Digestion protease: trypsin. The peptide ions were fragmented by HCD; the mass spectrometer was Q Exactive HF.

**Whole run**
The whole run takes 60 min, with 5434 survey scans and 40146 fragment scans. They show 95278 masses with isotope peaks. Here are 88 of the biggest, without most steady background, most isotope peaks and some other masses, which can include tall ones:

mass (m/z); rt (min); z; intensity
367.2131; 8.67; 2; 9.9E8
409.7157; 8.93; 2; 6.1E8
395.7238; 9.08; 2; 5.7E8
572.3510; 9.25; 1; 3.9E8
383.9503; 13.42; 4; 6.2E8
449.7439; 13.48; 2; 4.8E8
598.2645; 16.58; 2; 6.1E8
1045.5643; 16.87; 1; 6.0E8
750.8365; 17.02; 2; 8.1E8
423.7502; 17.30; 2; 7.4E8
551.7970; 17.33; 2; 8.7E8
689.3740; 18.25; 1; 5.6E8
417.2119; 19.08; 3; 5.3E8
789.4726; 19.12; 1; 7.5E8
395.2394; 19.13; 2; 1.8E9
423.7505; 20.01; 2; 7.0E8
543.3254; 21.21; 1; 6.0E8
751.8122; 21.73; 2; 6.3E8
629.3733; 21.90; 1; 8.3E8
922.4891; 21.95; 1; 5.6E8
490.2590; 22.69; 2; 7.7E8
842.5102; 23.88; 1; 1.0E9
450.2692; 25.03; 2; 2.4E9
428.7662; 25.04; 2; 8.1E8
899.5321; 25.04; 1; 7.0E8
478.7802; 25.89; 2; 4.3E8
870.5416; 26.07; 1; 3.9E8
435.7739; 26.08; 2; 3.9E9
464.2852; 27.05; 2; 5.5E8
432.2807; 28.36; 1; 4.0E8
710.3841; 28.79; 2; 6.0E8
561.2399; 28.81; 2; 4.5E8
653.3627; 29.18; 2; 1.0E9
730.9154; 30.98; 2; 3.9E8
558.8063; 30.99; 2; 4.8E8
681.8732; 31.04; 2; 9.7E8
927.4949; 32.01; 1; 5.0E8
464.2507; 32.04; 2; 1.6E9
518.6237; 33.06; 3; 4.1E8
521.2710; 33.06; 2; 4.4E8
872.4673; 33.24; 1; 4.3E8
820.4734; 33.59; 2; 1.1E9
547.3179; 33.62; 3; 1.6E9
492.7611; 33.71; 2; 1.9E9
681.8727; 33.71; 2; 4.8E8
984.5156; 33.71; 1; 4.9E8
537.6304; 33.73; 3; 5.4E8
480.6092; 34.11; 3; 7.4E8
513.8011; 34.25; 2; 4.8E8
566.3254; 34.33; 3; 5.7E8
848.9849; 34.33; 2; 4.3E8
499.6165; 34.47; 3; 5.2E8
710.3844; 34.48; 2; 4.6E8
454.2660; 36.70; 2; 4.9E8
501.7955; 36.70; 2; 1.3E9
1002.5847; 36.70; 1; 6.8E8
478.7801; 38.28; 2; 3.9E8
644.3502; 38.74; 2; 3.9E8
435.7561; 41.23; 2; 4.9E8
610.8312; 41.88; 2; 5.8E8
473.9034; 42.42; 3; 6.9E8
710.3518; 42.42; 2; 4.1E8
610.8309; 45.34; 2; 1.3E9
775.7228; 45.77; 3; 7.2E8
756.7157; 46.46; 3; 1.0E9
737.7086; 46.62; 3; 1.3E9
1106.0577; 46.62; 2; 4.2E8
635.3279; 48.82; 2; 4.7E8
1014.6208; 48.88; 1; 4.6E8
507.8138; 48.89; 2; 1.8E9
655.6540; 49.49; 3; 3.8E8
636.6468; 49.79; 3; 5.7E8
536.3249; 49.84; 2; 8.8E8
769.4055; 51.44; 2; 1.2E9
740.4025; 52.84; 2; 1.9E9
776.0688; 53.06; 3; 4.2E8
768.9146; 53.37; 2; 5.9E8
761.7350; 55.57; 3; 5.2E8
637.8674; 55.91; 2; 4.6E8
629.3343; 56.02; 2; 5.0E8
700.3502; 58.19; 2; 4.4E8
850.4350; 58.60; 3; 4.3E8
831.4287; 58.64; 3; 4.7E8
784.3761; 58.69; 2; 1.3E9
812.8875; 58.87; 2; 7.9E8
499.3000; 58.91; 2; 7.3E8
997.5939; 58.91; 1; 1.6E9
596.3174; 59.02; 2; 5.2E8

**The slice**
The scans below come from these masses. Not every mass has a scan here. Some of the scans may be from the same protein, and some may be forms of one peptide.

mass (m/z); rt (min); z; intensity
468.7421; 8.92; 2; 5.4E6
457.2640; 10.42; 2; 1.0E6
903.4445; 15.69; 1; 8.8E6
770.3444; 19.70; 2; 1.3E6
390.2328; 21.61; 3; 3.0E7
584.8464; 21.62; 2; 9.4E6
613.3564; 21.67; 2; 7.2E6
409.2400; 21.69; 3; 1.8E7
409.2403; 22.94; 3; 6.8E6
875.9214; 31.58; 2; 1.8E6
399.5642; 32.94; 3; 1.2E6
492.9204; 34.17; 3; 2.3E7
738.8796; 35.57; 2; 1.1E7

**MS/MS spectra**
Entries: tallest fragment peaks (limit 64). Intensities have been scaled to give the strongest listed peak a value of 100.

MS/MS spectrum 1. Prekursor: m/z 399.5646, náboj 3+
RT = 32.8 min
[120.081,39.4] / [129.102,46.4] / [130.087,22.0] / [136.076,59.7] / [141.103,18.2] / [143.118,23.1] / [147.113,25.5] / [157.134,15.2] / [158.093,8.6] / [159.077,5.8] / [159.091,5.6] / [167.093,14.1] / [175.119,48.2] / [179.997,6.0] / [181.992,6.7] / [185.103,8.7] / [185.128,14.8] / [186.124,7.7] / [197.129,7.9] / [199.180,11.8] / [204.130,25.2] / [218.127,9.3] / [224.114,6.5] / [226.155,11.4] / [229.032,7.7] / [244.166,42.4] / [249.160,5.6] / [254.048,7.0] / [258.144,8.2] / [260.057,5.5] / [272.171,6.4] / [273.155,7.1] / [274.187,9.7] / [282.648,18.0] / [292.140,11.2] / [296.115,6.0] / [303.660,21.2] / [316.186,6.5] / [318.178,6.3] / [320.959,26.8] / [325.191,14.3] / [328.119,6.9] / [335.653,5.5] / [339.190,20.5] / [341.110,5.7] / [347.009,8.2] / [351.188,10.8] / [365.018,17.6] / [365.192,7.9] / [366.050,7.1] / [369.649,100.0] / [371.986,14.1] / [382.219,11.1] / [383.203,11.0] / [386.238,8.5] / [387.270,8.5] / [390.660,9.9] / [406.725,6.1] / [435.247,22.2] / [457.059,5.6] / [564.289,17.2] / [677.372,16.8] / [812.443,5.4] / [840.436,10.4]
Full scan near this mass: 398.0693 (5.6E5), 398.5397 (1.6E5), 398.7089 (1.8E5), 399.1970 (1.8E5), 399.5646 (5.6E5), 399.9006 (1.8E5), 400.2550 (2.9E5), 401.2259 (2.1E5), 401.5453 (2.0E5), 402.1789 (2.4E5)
Peaks accounted for: 147.113 = y1, 244.166 = y2, 185.103 = b1, 435.247 = b3, 218.127 = b3++, 564.289 = b4, 282.648 = b4++, 677.372 = b5, 339.190 = b5++, 840.436 = b6, 129.102 = y1-H2O, 130.087 = y1-NH3, 226.155 = y2-H2O, 812.443 = a6, 136.076 = imm(Y)
Proposed sequence: [+27.9949]-RIHELYLPK - 75%

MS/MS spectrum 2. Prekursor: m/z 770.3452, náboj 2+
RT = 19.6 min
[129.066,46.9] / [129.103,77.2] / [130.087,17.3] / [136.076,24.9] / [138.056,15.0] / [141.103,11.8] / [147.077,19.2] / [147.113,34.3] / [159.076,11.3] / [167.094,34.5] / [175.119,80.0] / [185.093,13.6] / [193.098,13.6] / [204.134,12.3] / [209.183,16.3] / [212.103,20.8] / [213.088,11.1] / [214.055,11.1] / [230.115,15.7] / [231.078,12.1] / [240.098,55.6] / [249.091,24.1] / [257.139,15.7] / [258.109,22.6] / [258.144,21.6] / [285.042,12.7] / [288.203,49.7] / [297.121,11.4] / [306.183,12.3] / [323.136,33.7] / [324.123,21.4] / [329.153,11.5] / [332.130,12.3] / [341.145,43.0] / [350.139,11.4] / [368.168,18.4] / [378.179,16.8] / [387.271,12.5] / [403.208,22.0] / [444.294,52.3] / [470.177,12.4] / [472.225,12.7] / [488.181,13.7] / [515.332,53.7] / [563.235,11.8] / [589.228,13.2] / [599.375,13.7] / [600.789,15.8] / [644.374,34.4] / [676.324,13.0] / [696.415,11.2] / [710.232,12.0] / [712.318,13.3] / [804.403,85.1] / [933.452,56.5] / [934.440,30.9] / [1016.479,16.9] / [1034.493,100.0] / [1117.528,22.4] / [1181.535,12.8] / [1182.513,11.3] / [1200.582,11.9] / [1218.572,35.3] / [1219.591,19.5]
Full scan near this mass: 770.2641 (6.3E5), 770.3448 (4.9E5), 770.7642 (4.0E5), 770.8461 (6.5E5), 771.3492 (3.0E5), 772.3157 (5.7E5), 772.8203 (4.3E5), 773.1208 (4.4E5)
Peaks accounted for: 175.119 = y1, 288.203 = y2, 387.271 = y3, 444.294 = y4, 515.332 = y5, 644.374 = y6, 804.403 = y7, 933.452 = y8, 1034.493 = y9, 1181.535 = y10, 258.109 = b2, 1016.479 = y9-H2O, 1117.528 = y10-CH4SO, 240.098 = b2-H2O, 341.145 = b3-H2O, 488.181 = b4-H2O, 589.228 = b5-H2O, 230.115 = a2, 129.066 = internal-AG, 231.078 = internal-TM[+15.9949]-H2O, 249.091 = internal-TM[+15.9949], 332.130 = internal-TM[+15.9949]T-H2O, 350.139 = internal-TM[+15.9949]T
Proposed sequence: EQTM[+15.9949]TEC[+57.0215]EAGVLR - 99%

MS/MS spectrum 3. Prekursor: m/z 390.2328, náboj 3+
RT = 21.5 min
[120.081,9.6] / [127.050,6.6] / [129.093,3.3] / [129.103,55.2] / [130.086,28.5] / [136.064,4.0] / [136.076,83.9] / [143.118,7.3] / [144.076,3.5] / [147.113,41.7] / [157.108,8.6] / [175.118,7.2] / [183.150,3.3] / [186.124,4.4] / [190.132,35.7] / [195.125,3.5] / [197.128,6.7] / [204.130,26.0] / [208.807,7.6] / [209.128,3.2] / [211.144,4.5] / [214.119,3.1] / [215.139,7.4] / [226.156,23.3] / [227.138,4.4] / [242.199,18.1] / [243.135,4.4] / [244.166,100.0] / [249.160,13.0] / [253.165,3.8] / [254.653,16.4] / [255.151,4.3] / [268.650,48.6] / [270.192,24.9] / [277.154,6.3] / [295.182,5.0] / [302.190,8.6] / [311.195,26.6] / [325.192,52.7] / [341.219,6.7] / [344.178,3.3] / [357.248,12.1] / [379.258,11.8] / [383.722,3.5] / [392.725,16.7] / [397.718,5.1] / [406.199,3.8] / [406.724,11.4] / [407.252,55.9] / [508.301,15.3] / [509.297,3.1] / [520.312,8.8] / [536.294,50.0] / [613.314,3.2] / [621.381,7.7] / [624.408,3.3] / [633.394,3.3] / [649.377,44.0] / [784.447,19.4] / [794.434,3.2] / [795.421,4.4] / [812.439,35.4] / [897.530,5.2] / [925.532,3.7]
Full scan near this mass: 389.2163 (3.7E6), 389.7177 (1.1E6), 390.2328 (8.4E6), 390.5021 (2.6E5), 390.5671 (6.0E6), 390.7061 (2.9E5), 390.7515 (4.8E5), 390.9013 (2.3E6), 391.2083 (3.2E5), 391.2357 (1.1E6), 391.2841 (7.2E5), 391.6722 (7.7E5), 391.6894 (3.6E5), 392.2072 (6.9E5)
Peaks accounted for: 147.113 = y1, 244.166 = y2, 357.248 = y3, 520.312 = y4, 633.394 = y5, 270.192 = b2, 407.252 = b3, 204.130 = b3++, 536.294 = b4, 268.650 = b4++, 649.377 = b5, 325.192 = b5++, 812.439 = b6, 406.724 = b6++, 925.532 = b7, 129.103 = y1-H2O, 130.086 = y1-NH3, 226.156 = y2-H2O, 227.138 = y2-NH3, 253.165 = b2-NH3, 195.125 = b3-H2O++, 794.434 = b6-H2O, 795.421 = b6-NH3, 397.718 = b6-H2O++, 242.199 = a2, 379.258 = a3, 508.301 = a4, 621.381 = a5, 784.447 = a6, 897.530 = a7, 183.150 = internal-LP-CO, 211.144 = internal-LP, 215.139 = internal-EL-CO, 243.135 = internal-EL, 249.160 = internal-LY-CO, 277.154 = internal-LY, 406.199 = internal-ELY, 136.076 = imm(Y)
Proposed sequence: RIHELYLPK - 99%

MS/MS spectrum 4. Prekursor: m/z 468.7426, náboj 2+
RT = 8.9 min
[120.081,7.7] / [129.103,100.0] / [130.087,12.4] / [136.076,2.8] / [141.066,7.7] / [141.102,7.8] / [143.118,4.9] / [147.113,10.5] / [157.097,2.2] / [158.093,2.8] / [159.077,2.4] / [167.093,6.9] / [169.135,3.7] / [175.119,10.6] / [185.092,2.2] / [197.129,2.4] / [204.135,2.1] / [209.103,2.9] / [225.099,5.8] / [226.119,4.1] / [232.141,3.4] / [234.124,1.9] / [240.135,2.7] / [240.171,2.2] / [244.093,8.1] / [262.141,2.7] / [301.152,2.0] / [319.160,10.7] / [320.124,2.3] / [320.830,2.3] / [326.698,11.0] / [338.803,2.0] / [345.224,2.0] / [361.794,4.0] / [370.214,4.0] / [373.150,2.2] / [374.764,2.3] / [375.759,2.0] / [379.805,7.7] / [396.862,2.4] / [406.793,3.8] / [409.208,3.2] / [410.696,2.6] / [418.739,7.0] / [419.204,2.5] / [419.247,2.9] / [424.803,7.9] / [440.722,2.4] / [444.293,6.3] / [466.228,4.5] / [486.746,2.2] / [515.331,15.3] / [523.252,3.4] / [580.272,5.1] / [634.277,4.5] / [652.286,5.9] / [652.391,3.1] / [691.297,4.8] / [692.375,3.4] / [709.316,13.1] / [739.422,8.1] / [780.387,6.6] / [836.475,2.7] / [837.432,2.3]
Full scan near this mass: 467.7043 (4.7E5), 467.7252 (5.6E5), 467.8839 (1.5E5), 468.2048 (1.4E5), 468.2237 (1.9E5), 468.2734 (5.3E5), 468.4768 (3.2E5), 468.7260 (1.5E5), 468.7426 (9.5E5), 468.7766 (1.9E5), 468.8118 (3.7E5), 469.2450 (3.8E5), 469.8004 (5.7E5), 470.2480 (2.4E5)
Peaks accounted for: 147.113 = y1, 319.160 = y2, 466.228 = y3, 580.272 = y4, 709.316 = y5, 419.204 = y6++, 129.103 = y1-H2O, 130.087 = y1-NH3, 301.152 = y2-H2O, 691.297 = y5-H2O, 410.696 = y6-NH3++, 120.081 = imm(F)
Proposed sequence: VKENFD[+57.0215]K - 65%; or [+57.0215]-VKENFDK - 5%

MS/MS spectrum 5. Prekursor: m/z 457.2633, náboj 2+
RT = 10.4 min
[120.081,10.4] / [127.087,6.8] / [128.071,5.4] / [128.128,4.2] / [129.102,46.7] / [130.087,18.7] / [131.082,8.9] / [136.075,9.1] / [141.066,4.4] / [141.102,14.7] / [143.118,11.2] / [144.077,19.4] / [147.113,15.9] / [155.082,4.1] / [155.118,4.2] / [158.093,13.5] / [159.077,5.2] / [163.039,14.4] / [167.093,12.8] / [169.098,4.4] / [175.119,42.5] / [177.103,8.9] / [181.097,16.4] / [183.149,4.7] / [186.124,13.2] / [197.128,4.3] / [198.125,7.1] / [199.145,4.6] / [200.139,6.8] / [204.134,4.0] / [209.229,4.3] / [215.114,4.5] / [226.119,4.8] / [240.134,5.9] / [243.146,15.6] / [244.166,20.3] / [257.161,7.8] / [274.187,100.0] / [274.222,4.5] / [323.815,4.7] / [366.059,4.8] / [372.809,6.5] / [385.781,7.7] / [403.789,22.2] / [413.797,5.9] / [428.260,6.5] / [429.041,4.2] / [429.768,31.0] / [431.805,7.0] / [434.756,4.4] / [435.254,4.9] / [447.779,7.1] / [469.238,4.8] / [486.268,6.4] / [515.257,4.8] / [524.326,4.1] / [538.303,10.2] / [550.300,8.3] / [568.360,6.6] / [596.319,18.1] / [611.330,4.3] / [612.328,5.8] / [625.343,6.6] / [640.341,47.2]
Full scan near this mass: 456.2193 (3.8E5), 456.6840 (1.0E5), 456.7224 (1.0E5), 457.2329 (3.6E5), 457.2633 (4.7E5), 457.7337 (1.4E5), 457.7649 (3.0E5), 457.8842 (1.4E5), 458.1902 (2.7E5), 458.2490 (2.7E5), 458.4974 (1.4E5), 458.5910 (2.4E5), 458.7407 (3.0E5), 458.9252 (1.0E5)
Peaks accounted for: 175.119 = y1, 274.187 = y2, 486.268 = y4, 159.077 = b1, 428.260 = b3, 640.341 = b5, 158.093 = y1-NH3, 257.161 = y2-NH3, 469.238 = y4-NH3, 625.343 = y5-NH3, 131.082 = a1, 244.166 = a2
Proposed sequence: [+57.0215]-TIRPDVR - 85%

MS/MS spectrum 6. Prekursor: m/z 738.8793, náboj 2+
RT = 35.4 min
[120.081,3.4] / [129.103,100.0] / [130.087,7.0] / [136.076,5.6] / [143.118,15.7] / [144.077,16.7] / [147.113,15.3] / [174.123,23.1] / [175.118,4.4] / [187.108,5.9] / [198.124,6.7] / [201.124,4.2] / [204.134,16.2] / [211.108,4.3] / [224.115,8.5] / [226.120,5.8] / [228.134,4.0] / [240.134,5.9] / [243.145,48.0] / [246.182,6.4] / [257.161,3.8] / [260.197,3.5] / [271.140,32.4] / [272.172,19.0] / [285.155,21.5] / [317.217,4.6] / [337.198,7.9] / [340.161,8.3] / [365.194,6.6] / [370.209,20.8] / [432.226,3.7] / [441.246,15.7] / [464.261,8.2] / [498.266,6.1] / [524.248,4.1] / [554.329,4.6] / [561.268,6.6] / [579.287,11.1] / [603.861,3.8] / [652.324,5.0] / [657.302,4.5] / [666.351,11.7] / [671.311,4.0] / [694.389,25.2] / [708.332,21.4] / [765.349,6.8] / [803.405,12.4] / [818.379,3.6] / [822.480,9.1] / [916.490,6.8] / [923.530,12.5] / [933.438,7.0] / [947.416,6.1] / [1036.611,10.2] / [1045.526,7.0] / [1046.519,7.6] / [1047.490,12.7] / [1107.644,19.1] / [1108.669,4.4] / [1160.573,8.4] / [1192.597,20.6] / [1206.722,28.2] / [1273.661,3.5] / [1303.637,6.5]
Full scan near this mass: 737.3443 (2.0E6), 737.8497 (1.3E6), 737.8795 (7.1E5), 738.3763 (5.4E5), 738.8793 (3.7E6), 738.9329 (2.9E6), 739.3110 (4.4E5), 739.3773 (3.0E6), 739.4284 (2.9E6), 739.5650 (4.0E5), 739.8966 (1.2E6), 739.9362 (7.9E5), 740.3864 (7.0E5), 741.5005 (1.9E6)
Peaks accounted for: 147.113 = y1, 246.182 = y2, 666.351 = y5, 803.405 = y6, 916.490 = y7, 1045.526 = y8, 1192.597 = y9, 285.155 = b2, 432.226 = b3, 561.268 = b4, 130.087 = y1-NH3, 1303.637 = y10-NH3, 652.324 = y10-NH3++, 129.103 = a1, 257.161 = a2, 120.081 = imm(F), 136.076 = imm(Y)
Proposed sequence: [+57.0215]-VQFELHYQEVK - 75%

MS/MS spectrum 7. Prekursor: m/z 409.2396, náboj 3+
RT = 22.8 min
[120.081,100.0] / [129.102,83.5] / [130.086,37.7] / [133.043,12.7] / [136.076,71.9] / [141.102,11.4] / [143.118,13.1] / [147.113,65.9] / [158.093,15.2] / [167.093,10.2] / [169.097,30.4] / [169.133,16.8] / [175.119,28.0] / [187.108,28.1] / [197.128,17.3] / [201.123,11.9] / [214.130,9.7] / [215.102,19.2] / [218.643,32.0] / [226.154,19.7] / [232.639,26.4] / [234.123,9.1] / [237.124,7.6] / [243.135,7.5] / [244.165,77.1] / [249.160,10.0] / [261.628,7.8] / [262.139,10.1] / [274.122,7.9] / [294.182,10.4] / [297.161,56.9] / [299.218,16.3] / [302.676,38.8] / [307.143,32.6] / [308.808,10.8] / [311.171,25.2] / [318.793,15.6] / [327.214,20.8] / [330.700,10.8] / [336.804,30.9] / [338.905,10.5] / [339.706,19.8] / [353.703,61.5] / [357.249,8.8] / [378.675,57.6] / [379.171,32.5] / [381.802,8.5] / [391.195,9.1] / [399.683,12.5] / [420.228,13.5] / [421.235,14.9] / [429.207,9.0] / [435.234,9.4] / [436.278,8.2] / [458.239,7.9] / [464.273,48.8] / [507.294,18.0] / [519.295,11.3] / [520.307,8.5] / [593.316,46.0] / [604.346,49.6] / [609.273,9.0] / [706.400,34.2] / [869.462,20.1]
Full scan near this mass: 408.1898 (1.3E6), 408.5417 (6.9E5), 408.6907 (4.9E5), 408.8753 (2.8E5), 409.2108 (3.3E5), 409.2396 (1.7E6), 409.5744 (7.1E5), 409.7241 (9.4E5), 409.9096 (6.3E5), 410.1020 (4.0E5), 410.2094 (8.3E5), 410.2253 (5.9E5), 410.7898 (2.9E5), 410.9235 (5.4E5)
Relative to scan 3, this peptide measures about 57.02 Da heavier. Shared peaks include that scan's y1, y2, y3 and y4. Shifted by that mass, divided by the ion's charge: scan 3's b2 to 327.214, b3 to 464.273, b3++ to 232.639, b4 to 593.316, b4++ to 297.161.
Peaks accounted for: 147.113 = y1, 244.165 = y2, 357.249 = y3, 520.307 = y4, 214.130 = b1, 327.214 = b2, 464.273 = b3, 232.639 = b3++, 593.316 = b4, 297.161 = b4++, 706.400 = b5, 353.703 = b5++, 869.462 = b6, 435.234 = b6++, 129.102 = y1-H2O, 130.086 = y1-NH3, 226.154 = y2-H2O, 299.218 = a2, 436.278 = a3, 136.076 = imm(Y)
Proposed sequence: [+57.0215]-RIHELYLPK - 80%

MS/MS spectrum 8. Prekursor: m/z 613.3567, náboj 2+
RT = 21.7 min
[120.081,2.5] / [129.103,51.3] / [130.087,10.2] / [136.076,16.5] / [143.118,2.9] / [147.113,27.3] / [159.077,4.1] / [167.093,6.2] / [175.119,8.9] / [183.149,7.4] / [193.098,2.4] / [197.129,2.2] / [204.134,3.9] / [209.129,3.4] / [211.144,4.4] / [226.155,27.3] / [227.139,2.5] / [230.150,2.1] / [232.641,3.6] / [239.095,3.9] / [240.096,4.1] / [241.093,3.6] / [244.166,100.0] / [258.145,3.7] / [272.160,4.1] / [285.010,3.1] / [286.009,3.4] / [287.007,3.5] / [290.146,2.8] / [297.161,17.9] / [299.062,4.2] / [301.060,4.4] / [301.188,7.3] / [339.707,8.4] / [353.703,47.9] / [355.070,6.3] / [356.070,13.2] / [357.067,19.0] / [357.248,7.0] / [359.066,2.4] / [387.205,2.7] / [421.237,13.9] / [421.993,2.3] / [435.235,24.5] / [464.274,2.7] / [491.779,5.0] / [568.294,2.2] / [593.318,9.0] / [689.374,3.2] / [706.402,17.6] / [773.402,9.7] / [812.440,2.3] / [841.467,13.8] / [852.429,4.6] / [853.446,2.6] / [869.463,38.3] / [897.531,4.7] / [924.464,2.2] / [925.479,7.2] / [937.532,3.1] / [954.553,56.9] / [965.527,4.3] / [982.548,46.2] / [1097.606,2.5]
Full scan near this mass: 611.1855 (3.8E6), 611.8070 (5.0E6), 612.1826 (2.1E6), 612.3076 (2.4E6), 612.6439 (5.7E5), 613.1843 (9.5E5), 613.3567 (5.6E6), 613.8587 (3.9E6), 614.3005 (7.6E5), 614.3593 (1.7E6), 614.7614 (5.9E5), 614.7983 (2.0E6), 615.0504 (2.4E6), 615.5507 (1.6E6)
Against scan 3, this peptide measures about 57.02 Da heavier. The peaks in common include scan 3's y1, y2 and y3. Shifted by that mass, divided by the ion's charge: that scan's b3 to 464.274, b4 to 593.318, b4++ to 297.161, b5 to 706.402, b5++ to 353.703.
Peaks accounted for: 147.113 = y1, 244.166 = y2, 357.248 = y3, 464.274 = b3, 593.318 = b4, 297.161 = b4++, 706.402 = b5, 353.703 = b5++, 869.463 = b6, 435.235 = b6++, 982.548 = b7, 491.779 = b7++, 129.103 = y1-H2O, 130.087 = y1-NH3, 226.155 = y2-H2O, 227.139 = y2-NH3, 689.374 = b5-NH3, 852.429 = b6-NH3, 965.527 = b7-NH3, 841.467 = a6, 954.553 = a7, 183.149 = internal-LP-CO, 211.144 = internal-LP, 136.076 = imm(Y)
Proposed sequence: RIH[+57.0215]ELYLPK - 65%

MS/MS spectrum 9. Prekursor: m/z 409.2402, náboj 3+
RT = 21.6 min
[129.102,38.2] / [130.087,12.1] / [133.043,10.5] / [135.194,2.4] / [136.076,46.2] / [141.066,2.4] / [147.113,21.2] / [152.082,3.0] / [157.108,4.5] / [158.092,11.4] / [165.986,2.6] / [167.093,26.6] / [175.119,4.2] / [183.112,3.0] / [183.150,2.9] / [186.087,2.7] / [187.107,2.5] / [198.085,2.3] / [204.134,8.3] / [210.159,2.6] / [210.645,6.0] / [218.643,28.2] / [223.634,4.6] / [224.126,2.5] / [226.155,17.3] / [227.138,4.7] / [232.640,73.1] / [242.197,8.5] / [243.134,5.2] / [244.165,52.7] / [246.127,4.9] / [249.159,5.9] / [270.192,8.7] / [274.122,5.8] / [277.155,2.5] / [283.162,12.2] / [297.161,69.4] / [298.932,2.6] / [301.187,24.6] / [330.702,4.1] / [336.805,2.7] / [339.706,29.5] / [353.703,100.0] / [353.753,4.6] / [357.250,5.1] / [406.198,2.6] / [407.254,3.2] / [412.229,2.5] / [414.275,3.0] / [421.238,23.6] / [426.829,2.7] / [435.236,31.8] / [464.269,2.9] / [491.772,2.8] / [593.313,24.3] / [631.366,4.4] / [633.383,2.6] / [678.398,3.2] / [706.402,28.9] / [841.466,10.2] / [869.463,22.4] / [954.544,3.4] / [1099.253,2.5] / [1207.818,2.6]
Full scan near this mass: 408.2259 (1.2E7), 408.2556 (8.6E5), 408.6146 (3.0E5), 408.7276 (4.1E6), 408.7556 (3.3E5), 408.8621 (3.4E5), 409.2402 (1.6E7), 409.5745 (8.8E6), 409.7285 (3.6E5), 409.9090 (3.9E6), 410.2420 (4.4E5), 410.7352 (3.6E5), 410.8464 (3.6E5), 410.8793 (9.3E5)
Against scan 3, the neutral mass is about 57.02 Da heavier. The peaks in common include that scan's b2, y1, y2 and y3. Shifted by that mass, divided by the ion's charge: that scan's b3 to 464.269, b3++ to 232.640, b4 to 593.313, b4++ to 297.161, b5 to 706.402.
Peaks accounted for: 147.113 = y1, 244.165 = y2, 357.250 = y3, 270.192 = b2, 464.269 = b3, 232.640 = b3++, 593.313 = b4, 297.161 = b4++, 706.402 = b5, 353.703 = b5++, 869.463 = b6, 435.236 = b6++, 491.772 = b7++, 129.102 = y1-H2O, 130.087 = y1-NH3, 226.155 = y2-H2O, 227.138 = y2-NH3, 223.634 = b3-H2O++, 224.126 = b3-NH3++, 242.197 = a2, 841.466 = a6, 243.134 = internal-EL, 249.159 = internal-LY-CO, 277.155 = internal-LY, 406.198 = internal-ELY, 136.076 = imm(Y)
Proposed sequence: RIH[+57.0215]ELYLPK - 80%; or RIHE[+57.0215]LYLPK - 10%

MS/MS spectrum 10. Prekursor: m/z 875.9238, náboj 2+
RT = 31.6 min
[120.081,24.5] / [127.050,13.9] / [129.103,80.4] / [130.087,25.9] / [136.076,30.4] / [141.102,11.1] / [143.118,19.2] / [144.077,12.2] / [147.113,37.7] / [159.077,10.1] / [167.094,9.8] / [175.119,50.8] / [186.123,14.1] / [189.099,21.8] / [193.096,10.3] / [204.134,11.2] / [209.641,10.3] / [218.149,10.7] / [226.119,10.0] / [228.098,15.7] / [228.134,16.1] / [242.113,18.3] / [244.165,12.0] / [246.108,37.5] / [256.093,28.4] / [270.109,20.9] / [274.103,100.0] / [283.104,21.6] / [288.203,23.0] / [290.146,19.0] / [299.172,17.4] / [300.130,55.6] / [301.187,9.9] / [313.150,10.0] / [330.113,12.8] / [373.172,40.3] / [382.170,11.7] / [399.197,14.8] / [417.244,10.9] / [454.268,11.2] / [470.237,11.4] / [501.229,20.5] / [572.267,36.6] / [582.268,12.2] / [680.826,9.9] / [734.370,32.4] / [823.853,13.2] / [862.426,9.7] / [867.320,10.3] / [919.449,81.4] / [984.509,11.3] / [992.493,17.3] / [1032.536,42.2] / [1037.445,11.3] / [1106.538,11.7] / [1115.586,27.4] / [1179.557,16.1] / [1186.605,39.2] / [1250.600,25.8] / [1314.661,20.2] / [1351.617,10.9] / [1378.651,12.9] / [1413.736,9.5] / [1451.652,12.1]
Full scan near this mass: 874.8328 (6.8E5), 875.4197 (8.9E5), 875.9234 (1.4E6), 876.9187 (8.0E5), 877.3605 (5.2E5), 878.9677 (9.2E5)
Peaks accounted for: 175.119 = y1, 288.203 = y2, 417.244 = y3, 734.370 = y6, 862.426 = y7, 919.449 = y8, 1032.536 = y9, 1179.557 = y10, 1250.600 = y11, 1378.651 = y12, 274.103 = b2, 373.172 = b3, 501.229 = b4, 572.267 = b5, 1186.605 = y11-CH4SO, 1314.661 = y12-CH4SO, 680.826 = y12-H2O++, 1413.736 = y13-CH4SO, 256.093 = b2-H2O, 246.108 = a2, 228.134 = internal-VQ, 299.172 = internal-VQA
Proposed sequence: [+57.0215]-SEVQAM[+15.9949]LGQSTEELR - 70%; or SE[+57.0215]VQAM[+15.9949]LGQSTEELR - 5%

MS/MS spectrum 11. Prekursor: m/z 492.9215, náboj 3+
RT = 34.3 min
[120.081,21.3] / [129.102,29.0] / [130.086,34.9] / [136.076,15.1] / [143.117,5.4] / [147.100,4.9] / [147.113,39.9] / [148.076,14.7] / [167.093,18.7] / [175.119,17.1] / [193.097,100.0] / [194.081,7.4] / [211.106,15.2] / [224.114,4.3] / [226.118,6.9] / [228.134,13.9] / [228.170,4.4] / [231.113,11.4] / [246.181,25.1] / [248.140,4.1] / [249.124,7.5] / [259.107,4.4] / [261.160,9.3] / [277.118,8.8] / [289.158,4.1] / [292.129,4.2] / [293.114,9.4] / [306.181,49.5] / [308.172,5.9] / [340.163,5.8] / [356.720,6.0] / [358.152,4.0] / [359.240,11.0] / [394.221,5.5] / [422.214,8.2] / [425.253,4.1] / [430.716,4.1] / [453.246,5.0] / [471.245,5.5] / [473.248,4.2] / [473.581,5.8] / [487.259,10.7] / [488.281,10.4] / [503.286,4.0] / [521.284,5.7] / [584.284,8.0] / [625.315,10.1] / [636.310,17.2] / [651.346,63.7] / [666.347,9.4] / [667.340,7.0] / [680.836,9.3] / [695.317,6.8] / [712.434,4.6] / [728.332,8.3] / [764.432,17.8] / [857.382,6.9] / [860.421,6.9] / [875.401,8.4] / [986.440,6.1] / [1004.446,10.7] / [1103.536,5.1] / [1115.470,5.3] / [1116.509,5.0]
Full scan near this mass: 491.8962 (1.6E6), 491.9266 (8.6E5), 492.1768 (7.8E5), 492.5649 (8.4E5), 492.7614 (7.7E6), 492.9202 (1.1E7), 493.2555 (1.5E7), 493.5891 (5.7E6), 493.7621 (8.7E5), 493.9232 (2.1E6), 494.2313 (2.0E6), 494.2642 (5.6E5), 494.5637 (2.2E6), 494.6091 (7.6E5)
Peaks accounted for: 147.113 = y1, 246.181 = y2, 503.286 = y4, 666.347 = y5, 860.421 = y6, 430.716 = y6++, 487.259 = y7++, 625.315 = y9++, 228.134 = b2, 129.102 = y1-H2O, 130.086 = y1-NH3, 228.170 = y2-H2O, 680.836 = y10-NH3++, 211.106 = b2-NH3, 584.284 = internal-FELH[+57.0215], 120.081 = imm(F), 136.076 = imm(Y)
Proposed sequence: VQFELH[+57.0215]YQEVK - 90%

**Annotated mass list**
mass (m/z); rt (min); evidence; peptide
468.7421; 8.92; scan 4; VKENFD[+57.0215]K (uncertain)
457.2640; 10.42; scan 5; [+57.0215]-TIRPDVR
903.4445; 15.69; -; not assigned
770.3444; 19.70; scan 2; EQTM[+15.9949]TEC[+57.0215]EAGVLR
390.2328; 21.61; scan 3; RIHELYLPK
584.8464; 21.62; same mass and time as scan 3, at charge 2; RIHELYLPK
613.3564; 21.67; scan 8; RIH[+57.0215]ELYLPK (uncertain)
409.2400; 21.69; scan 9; RIH[+57.0215]ELYLPK (site uncertain)
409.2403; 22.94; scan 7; [+57.0215]-RIHELYLPK (uncertain)
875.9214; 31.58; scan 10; [+57.0215]-SEVQAM[+15.9949]LGQSTEELR (uncertain)
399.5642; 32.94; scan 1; [+27.9949]-RIHELYLPK (uncertain)
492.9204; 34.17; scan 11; VQFELH[+57.0215]YQEVK
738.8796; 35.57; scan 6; [+57.0215]-VQFELHYQEVK (uncertain)